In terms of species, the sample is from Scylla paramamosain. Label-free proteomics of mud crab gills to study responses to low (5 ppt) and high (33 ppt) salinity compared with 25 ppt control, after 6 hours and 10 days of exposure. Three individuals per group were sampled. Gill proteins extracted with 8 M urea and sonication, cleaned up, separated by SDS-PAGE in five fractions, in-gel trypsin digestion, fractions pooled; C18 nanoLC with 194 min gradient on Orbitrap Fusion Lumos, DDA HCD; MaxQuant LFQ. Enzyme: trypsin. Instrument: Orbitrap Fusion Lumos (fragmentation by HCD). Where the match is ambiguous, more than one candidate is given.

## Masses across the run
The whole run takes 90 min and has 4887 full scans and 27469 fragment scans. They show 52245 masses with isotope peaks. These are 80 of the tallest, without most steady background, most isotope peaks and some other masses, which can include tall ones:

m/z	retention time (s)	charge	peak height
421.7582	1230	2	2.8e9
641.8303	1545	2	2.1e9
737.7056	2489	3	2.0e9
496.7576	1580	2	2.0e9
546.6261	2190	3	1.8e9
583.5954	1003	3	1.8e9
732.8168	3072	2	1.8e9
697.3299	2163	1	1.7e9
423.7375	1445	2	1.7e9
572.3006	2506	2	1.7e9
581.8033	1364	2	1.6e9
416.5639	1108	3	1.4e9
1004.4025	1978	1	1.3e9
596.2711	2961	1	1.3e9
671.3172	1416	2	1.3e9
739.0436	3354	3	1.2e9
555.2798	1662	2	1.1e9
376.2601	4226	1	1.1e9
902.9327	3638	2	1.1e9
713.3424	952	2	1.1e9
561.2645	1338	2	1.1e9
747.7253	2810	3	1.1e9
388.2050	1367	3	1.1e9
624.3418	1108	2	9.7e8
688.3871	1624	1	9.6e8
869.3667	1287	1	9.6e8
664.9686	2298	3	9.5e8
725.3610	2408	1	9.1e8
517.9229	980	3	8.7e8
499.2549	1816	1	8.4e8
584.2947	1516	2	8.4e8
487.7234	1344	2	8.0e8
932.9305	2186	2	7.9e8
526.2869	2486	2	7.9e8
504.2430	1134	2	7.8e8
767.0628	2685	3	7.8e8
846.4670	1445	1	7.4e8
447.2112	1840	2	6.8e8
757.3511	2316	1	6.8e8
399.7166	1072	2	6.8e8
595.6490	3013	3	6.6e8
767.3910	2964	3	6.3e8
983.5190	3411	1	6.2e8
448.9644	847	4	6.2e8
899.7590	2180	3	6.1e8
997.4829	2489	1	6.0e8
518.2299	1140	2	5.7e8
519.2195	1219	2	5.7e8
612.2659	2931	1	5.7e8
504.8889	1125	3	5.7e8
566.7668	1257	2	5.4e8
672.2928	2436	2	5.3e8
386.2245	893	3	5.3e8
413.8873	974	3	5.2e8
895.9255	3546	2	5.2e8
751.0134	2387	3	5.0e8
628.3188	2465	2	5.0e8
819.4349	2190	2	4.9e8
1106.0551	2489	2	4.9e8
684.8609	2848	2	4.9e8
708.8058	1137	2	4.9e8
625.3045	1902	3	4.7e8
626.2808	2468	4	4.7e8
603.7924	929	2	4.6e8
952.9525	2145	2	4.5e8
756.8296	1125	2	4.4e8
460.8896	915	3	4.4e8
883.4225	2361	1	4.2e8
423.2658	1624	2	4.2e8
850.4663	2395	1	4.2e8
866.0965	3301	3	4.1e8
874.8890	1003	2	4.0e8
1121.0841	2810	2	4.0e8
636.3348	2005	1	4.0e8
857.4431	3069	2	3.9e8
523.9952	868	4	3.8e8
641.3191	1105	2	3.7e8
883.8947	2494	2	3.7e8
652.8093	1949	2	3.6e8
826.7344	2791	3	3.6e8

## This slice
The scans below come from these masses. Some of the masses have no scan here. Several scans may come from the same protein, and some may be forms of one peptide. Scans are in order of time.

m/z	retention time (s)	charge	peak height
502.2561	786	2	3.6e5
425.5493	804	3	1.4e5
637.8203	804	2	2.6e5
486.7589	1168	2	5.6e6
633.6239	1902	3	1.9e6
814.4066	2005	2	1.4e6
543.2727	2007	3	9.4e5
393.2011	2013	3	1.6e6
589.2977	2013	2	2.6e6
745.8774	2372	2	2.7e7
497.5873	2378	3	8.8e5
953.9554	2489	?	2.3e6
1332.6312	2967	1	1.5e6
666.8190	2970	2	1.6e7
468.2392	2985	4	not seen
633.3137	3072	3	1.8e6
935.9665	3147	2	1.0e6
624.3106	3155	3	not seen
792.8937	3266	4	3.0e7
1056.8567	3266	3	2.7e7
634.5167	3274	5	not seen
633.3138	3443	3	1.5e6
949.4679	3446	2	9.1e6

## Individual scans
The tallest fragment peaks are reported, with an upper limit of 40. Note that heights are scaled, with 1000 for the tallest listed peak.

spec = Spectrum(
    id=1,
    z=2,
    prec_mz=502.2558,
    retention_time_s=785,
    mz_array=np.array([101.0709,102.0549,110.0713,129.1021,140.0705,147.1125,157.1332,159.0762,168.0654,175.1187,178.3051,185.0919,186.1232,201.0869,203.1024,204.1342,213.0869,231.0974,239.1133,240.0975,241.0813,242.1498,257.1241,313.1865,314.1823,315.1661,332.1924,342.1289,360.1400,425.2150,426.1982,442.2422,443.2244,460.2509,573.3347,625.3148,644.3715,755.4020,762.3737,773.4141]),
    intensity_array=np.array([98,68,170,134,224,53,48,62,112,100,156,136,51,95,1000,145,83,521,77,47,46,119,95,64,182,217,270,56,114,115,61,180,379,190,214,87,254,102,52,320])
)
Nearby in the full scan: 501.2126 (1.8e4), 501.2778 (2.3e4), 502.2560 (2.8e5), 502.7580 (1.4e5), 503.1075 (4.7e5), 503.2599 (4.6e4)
Ion assignments:
Imm-Q: 101.0709
Imm-E: 102.0549
y1-H2O: 129.1021
y1: 147.1125
y2-H2O: 186.1232
internal EA: 201.0869
a2: 203.1024
y2: 204.1342
b2-H2O: 213.0869
b2: 231.0974
internal IQ: 242.1498
internal QQ: 257.1241
internal AIQ: 313.1865
y3-H2O: 314.1823
y3-NH3: 315.1661
y3: 332.1924
b3-H2O: 342.1289
b3: 360.1400
y4-H2O: 442.2422
y4-NH3: 443.2244
y4: 460.2509
y5: 573.3347
y6: 644.3715
y7-H2O: 755.4020
y7: 773.4141
First choice: TEEAIQQGK
Conf.: 0.99

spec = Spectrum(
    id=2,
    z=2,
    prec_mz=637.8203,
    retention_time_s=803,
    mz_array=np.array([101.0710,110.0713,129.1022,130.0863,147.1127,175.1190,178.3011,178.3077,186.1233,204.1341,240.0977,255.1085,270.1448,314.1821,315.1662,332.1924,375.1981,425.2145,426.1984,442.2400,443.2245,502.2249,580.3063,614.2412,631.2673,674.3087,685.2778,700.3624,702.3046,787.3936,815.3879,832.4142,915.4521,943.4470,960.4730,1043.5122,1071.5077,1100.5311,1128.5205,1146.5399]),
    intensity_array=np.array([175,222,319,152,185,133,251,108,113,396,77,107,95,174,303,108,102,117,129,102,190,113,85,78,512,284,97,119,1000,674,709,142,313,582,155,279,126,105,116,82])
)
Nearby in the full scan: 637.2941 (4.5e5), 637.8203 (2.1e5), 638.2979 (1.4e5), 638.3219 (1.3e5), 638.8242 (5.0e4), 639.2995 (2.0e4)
Compared with scan 1, this peptide measures about 271.13 Da heavier. Recurring here: that scan's y1, y2 and y3. Shifted by that mass: scan 1's b2 to 502.2249 (b4 here), b3 to 631.2673 (b5 here).
Ion assignments:
Imm-Q: 101.0710
y1-H2O: 129.1022
y1-NH3: 130.0863
y1: 147.1127
y2-H2O: 186.1233
y2: 204.1341
b2-NH3: 255.1085
y3-H2O: 314.1821
y3-NH3: 315.1662
y3: 332.1924
y4-H2O: 442.2400
y4-NH3: 443.2245
b4: 502.2249
y10(2+): 580.3063
b5-NH3: 614.2412
b5: 631.2673
a6: 674.3087
b6-NH3: 685.2778
b6: 702.3046
a7: 787.3936
b7: 815.3879
a8: 915.4521
b8: 943.4470
a9: 1043.5122
b9: 1071.5077
a10: 1100.5311
b10: 1128.5205
First choice: DRTEEAIQQGK
Conf.: 0.99

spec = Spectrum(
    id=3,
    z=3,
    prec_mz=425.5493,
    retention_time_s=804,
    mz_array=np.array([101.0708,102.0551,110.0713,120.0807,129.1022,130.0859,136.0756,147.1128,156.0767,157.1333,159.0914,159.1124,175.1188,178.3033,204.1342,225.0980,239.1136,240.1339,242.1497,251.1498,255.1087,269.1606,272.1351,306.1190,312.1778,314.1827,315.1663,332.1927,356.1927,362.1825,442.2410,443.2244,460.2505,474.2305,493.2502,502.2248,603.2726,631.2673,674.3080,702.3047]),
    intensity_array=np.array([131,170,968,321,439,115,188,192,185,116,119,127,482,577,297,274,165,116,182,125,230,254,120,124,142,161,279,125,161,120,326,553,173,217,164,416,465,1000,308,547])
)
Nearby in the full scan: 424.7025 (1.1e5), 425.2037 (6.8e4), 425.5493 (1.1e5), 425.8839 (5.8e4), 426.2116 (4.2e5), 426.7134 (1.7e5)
Same neutral mass as scan 2, in a different charge state and at about the same time. Recurring here: that scan's b4, b5, b6, y1, y2 and y3.
Ion assignments:
Imm-Q: 101.0708
Imm-E: 102.0551
y1-H2O: 129.1022
y1-NH3: 130.0859
y1: 147.1128
y2: 204.1342
b2-NH3: 255.1087
b2: 272.1351
y3-H2O: 314.1827
y3-NH3: 315.1663
y3: 332.1927
y4-H2O: 442.2410
y4-NH3: 443.2244
y4: 460.2505
a4: 474.2305
y9-H2O(2+): 493.2502
b4: 502.2248
a5: 603.2726
b5: 631.2673
a6: 674.3080
b6: 702.3047
First choice: DRTEEAIQQGK
Conf.: 0.99

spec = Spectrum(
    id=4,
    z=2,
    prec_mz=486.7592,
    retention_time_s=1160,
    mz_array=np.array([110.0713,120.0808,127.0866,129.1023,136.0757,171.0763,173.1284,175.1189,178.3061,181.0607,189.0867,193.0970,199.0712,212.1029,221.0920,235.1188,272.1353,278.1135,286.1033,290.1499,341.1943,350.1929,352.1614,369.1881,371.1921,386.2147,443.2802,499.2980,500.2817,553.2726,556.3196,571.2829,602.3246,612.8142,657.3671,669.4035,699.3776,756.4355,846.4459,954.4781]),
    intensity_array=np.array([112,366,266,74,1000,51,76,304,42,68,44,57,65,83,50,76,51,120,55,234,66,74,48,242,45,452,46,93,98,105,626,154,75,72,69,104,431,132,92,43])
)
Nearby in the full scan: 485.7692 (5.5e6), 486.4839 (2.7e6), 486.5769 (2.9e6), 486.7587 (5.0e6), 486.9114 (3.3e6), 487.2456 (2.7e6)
Ion assignments:
y1: 175.1189
a2: 189.0867
b2-H2O: 199.0712
y2-NH3: 272.1353
b3-H2O: 286.1033
y3-NH3: 369.1881
y3: 386.2147
y4: 499.2980
y5: 556.3196
y6: 669.4035
y7: 756.4355
First choice: ESSLGLPNR
Conf.: 0.99

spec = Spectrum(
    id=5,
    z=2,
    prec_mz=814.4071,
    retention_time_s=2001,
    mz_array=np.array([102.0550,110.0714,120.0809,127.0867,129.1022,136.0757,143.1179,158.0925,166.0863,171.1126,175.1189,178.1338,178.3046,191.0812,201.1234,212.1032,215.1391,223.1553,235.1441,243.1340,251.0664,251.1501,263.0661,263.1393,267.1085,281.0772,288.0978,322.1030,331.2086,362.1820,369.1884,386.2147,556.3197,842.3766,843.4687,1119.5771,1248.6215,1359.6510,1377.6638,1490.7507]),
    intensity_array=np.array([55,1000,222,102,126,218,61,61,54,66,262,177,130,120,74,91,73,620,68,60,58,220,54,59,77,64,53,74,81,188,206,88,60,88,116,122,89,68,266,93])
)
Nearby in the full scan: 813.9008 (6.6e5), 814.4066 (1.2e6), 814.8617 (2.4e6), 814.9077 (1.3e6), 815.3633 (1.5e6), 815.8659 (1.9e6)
Compared with scan 4, this peptide measures about 655.30 Da heavier. Recurring here: that scan's y1, y3 and y5.
Ion assignments:
Imm-E: 102.0550
Imm-H: 110.0714
Imm-F: 120.0809
internal LG-CO: 143.1179
y1-NH3: 158.0925
internal LG: 171.1126
y1: 175.1189
internal SL: 201.1234
internal PN: 212.1032
internal IE-CO: 215.1391
a2: 223.1553
internal IE: 243.1340
b2: 251.1501
b3-H2O: 362.1820
y3-NH3: 369.1884
y3: 386.2147
y5: 556.3197
y8: 843.4687
y10: 1119.5771
y11: 1248.6215
y12-H2O: 1359.6510
y12: 1377.6638
y13: 1490.7507
First choice: HIEEFESSLGLPNR
Conf.: 0.99

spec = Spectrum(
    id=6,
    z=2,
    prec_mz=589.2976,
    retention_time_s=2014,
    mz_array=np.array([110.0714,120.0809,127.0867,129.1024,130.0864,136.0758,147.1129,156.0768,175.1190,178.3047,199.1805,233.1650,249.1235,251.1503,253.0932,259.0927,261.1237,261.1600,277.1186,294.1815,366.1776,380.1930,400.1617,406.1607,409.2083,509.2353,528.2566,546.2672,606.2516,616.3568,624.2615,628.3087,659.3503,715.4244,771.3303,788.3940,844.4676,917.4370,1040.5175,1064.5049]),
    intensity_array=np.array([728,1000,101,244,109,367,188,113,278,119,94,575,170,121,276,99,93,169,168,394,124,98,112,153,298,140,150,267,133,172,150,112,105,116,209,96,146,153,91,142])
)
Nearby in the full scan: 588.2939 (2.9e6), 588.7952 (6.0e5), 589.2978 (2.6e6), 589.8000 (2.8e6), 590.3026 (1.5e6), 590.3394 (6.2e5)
Ion assignments:
Imm-H: 110.0714
Imm-F: 120.0809
y1-H2O: 129.1024
y1-NH3: 130.0864
y1: 147.1129
a2: 233.1650
internal FE-CO: 249.1235
internal LH: 251.1503
internal HN[Deamidated]: 253.0932
internal EE: 259.0927
b2: 261.1600
internal FE: 277.1186
y2: 294.1815
internal LHN[Deamidated]: 366.1776
internal ELH: 380.1930
internal HN[Deamidated]F: 400.1617
internal FEE: 406.1607
y3: 409.2083
internal EELH: 509.2353
y4-H2O: 528.2566
y4: 546.2672
y5: 659.3503
y6: 788.3940
y7: 917.4370
y8: 1064.5049
First choice: IFEELHN[Deamidated]FK
Conf.: 0.99

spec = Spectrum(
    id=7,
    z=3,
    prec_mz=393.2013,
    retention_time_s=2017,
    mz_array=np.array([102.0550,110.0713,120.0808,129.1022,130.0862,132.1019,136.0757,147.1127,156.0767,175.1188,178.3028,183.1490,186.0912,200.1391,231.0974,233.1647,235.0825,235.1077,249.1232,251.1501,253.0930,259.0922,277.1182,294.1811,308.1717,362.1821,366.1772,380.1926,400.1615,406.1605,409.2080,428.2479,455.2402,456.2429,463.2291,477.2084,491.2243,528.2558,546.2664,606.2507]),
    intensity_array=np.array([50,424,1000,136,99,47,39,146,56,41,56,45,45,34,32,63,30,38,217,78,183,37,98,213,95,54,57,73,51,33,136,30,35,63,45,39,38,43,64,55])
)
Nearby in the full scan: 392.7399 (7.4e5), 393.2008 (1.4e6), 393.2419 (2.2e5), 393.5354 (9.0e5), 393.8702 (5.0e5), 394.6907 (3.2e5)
Same neutral mass as scan 6, in a different charge state and at about the same time. Recurring here: that scan's y1, y2, y3 and y4.
Ion assignments:
Imm-E: 102.0550
Imm-H: 110.0713
Imm-F: 120.0808
y1-H2O: 129.1022
y1-NH3: 130.0862
y1: 147.1127
internal EE-CO: 231.0974
a2: 233.1647
internal FE-CO: 249.1232
internal LH: 251.1501
internal HN[Deamidated]: 253.0930
internal EE: 259.0922
internal FE: 277.1182
y2: 294.1811
internal ELH-H2O: 362.1821
internal LHN[Deamidated]: 366.1772
internal ELH: 380.1926
internal HN[Deamidated]F: 400.1615
internal FEE: 406.1605
y3: 409.2080
y4-H2O: 528.2558
y4: 546.2664
First choice: IFEELHN[Deamidated]FK
Conf.: 0.99

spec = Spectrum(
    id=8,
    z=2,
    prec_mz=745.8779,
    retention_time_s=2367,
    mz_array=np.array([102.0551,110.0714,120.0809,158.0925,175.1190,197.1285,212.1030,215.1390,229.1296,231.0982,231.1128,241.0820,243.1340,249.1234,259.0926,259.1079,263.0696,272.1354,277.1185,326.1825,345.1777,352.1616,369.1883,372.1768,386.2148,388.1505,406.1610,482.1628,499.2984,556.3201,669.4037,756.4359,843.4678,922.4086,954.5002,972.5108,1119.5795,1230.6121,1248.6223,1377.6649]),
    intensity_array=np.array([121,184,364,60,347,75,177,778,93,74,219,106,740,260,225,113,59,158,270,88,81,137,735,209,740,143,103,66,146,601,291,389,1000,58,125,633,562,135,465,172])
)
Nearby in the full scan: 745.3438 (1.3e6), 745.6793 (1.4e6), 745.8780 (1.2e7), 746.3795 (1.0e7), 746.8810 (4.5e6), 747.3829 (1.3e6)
Against scan 5, this peptide measures about 137.06 Da lighter. The peaks in common include scan 5's y1, y3, y5, y8, y10, y11 and y12.
Ion assignments:
Imm-E: 102.0551
Imm-F: 120.0809
y1-NH3: 158.0925
y1: 175.1190
internal PN: 212.1030
a2: 215.1390
internal EE-CO: 231.0982
internal EE-H2O: 241.0820
b2: 243.1340
internal EF-CO: 249.1234
internal EE: 259.0926
internal EF-H2O: 259.1079
y2-NH3: 272.1354
internal EF: 277.1185
internal SSLG: 345.1777
y3-NH3: 369.1883
b3: 372.1768
y3: 386.2148
internal EEF-H2O: 388.1505
internal EEF: 406.1610
y4: 499.2984
y5: 556.3201
y6: 669.4037
y7: 756.4359
y8: 843.4678
y9-H2O: 954.5002
y9: 972.5108
y10: 1119.5795
y11-H2O: 1230.6121
y11: 1248.6223
y12: 1377.6649
First choice: IEEFESSLGLPNR
Conf.: 0.99

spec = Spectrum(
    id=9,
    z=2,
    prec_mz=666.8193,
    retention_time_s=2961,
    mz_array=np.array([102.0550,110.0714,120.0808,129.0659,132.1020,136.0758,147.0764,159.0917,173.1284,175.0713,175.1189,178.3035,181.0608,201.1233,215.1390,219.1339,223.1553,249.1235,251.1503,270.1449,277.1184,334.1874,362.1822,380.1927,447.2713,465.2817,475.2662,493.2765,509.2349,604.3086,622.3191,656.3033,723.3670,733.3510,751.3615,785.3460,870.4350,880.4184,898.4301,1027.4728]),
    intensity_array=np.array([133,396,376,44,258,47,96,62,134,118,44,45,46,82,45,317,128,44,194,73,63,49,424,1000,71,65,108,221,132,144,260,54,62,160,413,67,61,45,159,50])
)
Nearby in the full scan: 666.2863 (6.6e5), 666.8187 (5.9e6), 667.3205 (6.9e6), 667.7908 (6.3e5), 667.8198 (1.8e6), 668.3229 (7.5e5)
Ion assignments:
a1: 102.0550
Imm-H: 110.0714
Imm-F: 120.0808
y1: 132.1020
internal SS-CO: 147.0764
internal SS: 175.0713
y2-H2O: 201.1233
a2: 215.1390
y2: 219.1339
internal LH-CO: 223.1553
internal EF-CO: 249.1235
internal LH: 251.1503
internal EF: 277.1184
b3-H2O: 362.1822
b3: 380.1927
a4: 465.2817
b4-H2O: 475.2662
b4: 493.2765
internal HIEE: 509.2349
b5-H2O: 604.3086
b5: 622.3191
a6: 723.3670
b6-H2O: 733.3510
b6: 751.3615
a7: 870.4350
b7-H2O: 880.4184
b7: 898.4301
b8: 1027.4728
First choice: ELHIEEFESSL
Conf.: 0.99

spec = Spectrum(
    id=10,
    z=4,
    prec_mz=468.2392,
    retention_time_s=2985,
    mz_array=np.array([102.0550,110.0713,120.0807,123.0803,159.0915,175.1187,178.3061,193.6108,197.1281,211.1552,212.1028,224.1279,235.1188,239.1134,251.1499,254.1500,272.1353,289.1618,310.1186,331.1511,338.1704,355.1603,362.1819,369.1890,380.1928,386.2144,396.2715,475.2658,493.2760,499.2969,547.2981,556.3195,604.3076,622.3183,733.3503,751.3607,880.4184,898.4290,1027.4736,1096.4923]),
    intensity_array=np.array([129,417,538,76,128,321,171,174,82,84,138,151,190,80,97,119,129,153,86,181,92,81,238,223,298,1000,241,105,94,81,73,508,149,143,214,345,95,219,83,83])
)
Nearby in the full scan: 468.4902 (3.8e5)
Compared with scan 5, the neutral mass is about 242.13 Da heavier. Recurring here: that scan's y1, y3 and y5. Shifted by that mass: that scan's b2 to 493.2760 (b4 here).
Ion assignments:
a1: 102.0550
Imm-H: 110.0713
Imm-F: 120.0807
y1: 175.1187
y3(2+): 193.6108
internal PN: 212.1028
internal LH: 251.1499
y2-NH3: 272.1353
y2: 289.1618
b3-H2O: 362.1819
y3-NH3: 369.1890
b3: 380.1928
y3: 386.2144
b4-H2O: 475.2658
b4: 493.2760
y4: 499.2969
y5: 556.3195
b5-H2O: 604.3076
b5: 622.3183
b6-H2O: 733.3503
b6: 751.3607
b7-H2O: 880.4184
b7: 898.4290
b8: 1027.4736
b9-H2O: 1096.4923
First choice: ELHIEEFESSLGLPNR
Conf.: 0.99

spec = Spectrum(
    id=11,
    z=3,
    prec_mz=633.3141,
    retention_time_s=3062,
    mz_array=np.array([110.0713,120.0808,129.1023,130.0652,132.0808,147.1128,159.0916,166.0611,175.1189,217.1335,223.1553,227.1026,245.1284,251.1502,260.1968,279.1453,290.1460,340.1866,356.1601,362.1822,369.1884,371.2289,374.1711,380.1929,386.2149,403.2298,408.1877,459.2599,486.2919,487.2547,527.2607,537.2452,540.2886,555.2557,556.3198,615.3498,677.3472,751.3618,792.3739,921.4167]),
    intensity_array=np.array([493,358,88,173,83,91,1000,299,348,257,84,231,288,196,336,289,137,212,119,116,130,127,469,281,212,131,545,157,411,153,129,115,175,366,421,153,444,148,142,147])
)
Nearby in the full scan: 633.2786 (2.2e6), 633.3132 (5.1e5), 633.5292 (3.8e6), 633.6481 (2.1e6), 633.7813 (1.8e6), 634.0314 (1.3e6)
Ion assignments: nothing assigned
First choice: no confident match

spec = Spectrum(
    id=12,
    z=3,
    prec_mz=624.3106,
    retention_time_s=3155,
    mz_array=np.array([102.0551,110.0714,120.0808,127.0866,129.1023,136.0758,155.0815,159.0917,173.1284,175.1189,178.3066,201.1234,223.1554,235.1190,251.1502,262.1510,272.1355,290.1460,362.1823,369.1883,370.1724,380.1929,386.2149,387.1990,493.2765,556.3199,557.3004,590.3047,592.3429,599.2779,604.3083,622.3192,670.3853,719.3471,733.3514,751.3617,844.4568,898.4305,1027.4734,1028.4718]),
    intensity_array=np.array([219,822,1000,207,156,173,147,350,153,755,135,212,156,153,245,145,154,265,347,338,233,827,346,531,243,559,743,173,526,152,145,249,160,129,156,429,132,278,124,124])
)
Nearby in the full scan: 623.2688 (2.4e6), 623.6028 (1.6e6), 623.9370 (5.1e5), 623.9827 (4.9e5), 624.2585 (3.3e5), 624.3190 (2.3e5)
Relative to scan 10, this peptide measures about 0.98 Da heavier. Recurring here: that scan's b3, b4, b5, b6, b7, b8 and y1. Moved by the same mass: that scan's y2 to 290.1460, y3 to 387.1990, y5 to 557.3004.
Ion assignments:
a1: 102.0551
Imm-H: 110.0714
Imm-F: 120.0808
internal SL-CO: 173.1284
y1: 175.1189
internal SL: 201.1234
internal LH-CO: 223.1554
internal LH: 251.1502
y2-H2O: 272.1355
y2: 290.1460
b3-H2O: 362.1823
y3-H2O: 369.1883
y3-NH3: 370.1724
b3: 380.1929
y3: 387.1990
b4: 493.2765
y5: 557.3004
b5-H2O: 604.3083
b5: 622.3192
y6: 670.3853
b6-H2O: 733.3514
b6: 751.3617
y8: 844.4568
b7: 898.4305
b8: 1027.4734
b8 13C: 1028.4718
First choice: ELHIEEFESSLGLPN[Deamidated]R
Conf.: 0.98

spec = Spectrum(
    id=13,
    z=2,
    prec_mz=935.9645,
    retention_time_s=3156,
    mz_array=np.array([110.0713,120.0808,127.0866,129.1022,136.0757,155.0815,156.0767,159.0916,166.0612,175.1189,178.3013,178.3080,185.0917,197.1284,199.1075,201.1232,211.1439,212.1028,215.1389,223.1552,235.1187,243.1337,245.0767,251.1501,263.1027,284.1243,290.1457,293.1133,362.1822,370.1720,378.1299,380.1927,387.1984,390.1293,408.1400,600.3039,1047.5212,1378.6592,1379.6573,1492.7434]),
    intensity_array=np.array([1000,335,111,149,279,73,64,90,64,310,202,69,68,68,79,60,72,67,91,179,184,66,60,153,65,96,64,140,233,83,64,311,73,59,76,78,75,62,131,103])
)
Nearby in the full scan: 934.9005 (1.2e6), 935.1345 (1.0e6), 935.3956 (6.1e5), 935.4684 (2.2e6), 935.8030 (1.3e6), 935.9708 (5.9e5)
The same neutral mass as scan 12, at another charge and at about the same time. Recurring here: scan 12's b3, y1, y2 and y3.
Ion assignments:
Imm-H: 110.0713
Imm-F: 120.0808
y1: 175.1189
internal SL: 201.1232
internal LP: 211.1439
a2: 215.1389
internal LH-CO: 223.1552
b2: 243.1337
internal LH: 251.1501
y2: 290.1457
b3-H2O: 362.1822
y3-NH3: 370.1720
b3: 380.1927
y3: 387.1984
y12: 1378.6592
First choice: ELHIEEFESSLGLPN[Deamidated]R
Conf.: 0.75

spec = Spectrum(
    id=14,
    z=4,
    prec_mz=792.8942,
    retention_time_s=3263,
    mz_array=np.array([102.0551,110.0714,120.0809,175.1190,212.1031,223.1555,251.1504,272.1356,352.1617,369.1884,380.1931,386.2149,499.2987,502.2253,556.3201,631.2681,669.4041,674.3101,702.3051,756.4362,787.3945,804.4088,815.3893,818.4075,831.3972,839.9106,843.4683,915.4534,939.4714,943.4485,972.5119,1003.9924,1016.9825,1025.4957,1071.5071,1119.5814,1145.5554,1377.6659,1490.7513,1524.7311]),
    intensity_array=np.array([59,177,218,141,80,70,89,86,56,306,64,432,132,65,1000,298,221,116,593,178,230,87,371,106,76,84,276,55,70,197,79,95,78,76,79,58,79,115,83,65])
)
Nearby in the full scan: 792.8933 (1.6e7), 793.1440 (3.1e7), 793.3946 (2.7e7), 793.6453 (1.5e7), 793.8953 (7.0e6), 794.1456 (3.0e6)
Compared with scan 10, the neutral mass is about 1298.62 Da heavier. Recurring here: that scan's y1, y3, y4 and y5.
Ion assignments:
Imm-E: 102.0551
Imm-H: 110.0714
Imm-F: 120.0809
y1: 175.1190
internal PN: 212.1031
internal LH-CO: 223.1555
internal LH: 251.1504
b2: 272.1356
y3-NH3: 369.1884
internal ELH: 380.1931
y3: 386.2149
y4: 499.2987
b4: 502.2253
y5: 556.3201
b5: 631.2681
y6: 669.4041
a6: 674.3101
b6: 702.3051
y7: 756.4362
a7: 787.3945
b7: 815.3893
b14-NH3(2+): 831.3972
b14(2+): 839.9106
y8: 843.4683
a8: 915.4534
b8: 943.4485
y9: 972.5119
b17-NH3(2+): 1016.9825
b17(2+): 1025.4957
b9: 1071.5071
y10: 1119.5814
y12: 1377.6659
y13: 1490.7513
b13-NH3: 1524.7311
First choice: DRTEEAIQQGK[Carbamyl]ELHIEEFESSLGLPNR
Conf.: 0.85

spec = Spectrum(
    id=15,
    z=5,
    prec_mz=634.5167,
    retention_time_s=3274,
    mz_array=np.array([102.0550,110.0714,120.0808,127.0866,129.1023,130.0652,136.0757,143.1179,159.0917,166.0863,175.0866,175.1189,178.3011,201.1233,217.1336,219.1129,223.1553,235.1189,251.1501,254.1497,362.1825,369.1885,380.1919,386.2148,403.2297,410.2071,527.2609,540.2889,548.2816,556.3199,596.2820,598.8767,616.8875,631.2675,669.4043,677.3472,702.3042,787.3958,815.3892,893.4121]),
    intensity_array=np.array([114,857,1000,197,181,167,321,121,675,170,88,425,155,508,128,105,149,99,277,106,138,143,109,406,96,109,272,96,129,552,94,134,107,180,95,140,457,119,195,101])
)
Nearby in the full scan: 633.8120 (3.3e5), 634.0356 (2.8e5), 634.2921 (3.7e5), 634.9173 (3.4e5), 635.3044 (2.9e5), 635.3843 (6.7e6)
Ion assignments:
Imm-E: 102.0550
Imm-H: 110.0714
Imm-F: 120.0808
y1: 175.1189
internal SL: 201.1233
internal LH-CO: 223.1553
internal LH: 251.1501
internal ELH-H2O: 362.1825
y3-NH3: 369.1885
internal ELH: 380.1919
y3: 386.2148
y5: 556.3199
b5: 631.2675
y6: 669.4043
b6: 702.3042
a7: 787.3958
b7: 815.3892
First choice: DRTEEAIQQGK[Carbamyl]ELHIEEFESSLGLPNR
Conf.: 0.30

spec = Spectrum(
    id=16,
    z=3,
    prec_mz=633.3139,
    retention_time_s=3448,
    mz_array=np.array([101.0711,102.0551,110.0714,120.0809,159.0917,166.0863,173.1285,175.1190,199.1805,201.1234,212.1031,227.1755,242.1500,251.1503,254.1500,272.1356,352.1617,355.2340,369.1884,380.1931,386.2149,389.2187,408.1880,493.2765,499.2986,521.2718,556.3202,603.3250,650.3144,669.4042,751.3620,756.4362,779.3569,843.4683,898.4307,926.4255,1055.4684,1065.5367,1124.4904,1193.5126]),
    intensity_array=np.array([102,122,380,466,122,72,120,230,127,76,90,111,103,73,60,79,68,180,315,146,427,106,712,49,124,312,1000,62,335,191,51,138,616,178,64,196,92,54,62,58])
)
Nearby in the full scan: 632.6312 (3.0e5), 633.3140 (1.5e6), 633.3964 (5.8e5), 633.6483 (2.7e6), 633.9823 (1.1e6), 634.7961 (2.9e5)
Relative to scan 10, the neutral mass is about 27.99 Da heavier. The peaks in common include scan 10's y1, y3, y4 and y5. Moved by the same mass: that scan's b3 to 408.1880, b4 to 521.2718, b5 to 650.3144, b6 to 779.3569, b7 to 926.4255.
Ion assignments:
Imm-E: 102.0551
Imm-H: 110.0714
Imm-F: 120.0809
internal SL-CO: 173.1285
y1: 175.1190
internal SL: 201.1234
internal PN: 212.1031
internal LH: 251.1503
y2-NH3: 272.1356
y3-NH3: 369.1884
a3: 380.1931
y3: 386.2149
b3: 408.1880
a4: 493.2765
y4: 499.2986
b4: 521.2718
y5: 556.3202
b5: 650.3144
y6: 669.4042
a6: 751.3620
y7: 756.4362
b6: 779.3569
y8: 843.4683
a7: 898.4307
b7: 926.4255
b8: 1055.4684
b9-H2O: 1124.4904
First choice: [Formyl]-ELHIEEFESSLGLPNR
Conf.: 0.85

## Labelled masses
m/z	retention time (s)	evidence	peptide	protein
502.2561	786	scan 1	TEEAIQQGK	Tyrosinase copper-binding domain-containing protein (A0AAW0T520)
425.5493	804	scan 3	DRTEEAIQQGK	Tyrosinase copper-binding domain-containing protein (A0AAW0T520)
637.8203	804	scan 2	DRTEEAIQQGK	Tyrosinase copper-binding domain-containing protein (A0AAW0T520)
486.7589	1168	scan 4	ESSLGLPNR	Tyrosinase copper-binding domain-containing protein (A0AAW0T520)
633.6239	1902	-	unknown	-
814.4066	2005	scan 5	HIEEFESSLGLPNR	Tyrosinase copper-binding domain-containing protein (A0AAW0T520)
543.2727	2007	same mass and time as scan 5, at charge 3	HIEEFESSLGLPNR	Tyrosinase copper-binding domain-containing protein (A0AAW0T520)
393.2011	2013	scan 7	IFEELHN[Deamidated]FK	Tyrosinase copper-binding domain-containing protein (A0AAW0T520)
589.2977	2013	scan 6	IFEELHN[Deamidated]FK	Tyrosinase copper-binding domain-containing protein (A0AAW0T520)
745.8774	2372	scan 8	IEEFESSLGLPNR	Tyrosinase copper-binding domain-containing protein (A0AAW0T520)
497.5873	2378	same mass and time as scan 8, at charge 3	IEEFESSLGLPNR	Tyrosinase copper-binding domain-containing protein (A0AAW0T520)
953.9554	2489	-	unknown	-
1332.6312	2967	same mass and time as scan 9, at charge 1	ELHIEEFESSL	Tyrosinase copper-binding domain-containing protein (A0AAW0T520)
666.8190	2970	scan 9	ELHIEEFESSL	Tyrosinase copper-binding domain-containing protein (A0AAW0T520)
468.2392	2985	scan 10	ELHIEEFESSLGLPNR	Tyrosinase copper-binding domain-containing protein (A0AAW0T520)
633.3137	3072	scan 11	unknown	-
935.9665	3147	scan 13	ELHIEEFESSLGLPN[Deamidated]R (uncertain)	Tyrosinase copper-binding domain-containing protein (A0AAW0T520), if the peptide is right
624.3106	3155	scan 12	ELHIEEFESSLGLPN[Deamidated]R	Tyrosinase copper-binding domain-containing protein (A0AAW0T520)
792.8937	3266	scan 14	DRTEEAIQQGK[Carbamyl]ELHIEEFESSLGLPNR	Tyrosinase copper-binding domain-containing protein (A0AAW0T520)
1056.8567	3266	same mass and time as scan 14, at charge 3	DRTEEAIQQGK[Carbamyl]ELHIEEFESSLGLPNR	Tyrosinase copper-binding domain-containing protein (A0AAW0T520)
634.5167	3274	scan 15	DRTEEAIQQGK[Carbamyl]ELHIEEFESSLGLPNR (only a guess)	Tyrosinase copper-binding domain-containing protein (A0AAW0T520), if the peptide is right
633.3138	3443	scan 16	[Formyl]-ELHIEEFESSLGLPNR	Tyrosinase copper-binding domain-containing protein (A0AAW0T520)
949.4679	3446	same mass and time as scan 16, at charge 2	[Formyl]-ELHIEEFESSLGLPNR	Tyrosinase copper-binding domain-containing protein (A0AAW0T520)

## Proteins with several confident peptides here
- Scans 1, 2, 3, 4, 5, 6, 7, 8, 9, 10, 12, 14 and 16: 9 peptides of Tyrosinase copper-binding domain-containing protein (O3P69_015327, A0AAW0T520). These scans cover residues 558-584 and 650-658 of its 668 residues. Scans 13 and 15 may belong here too.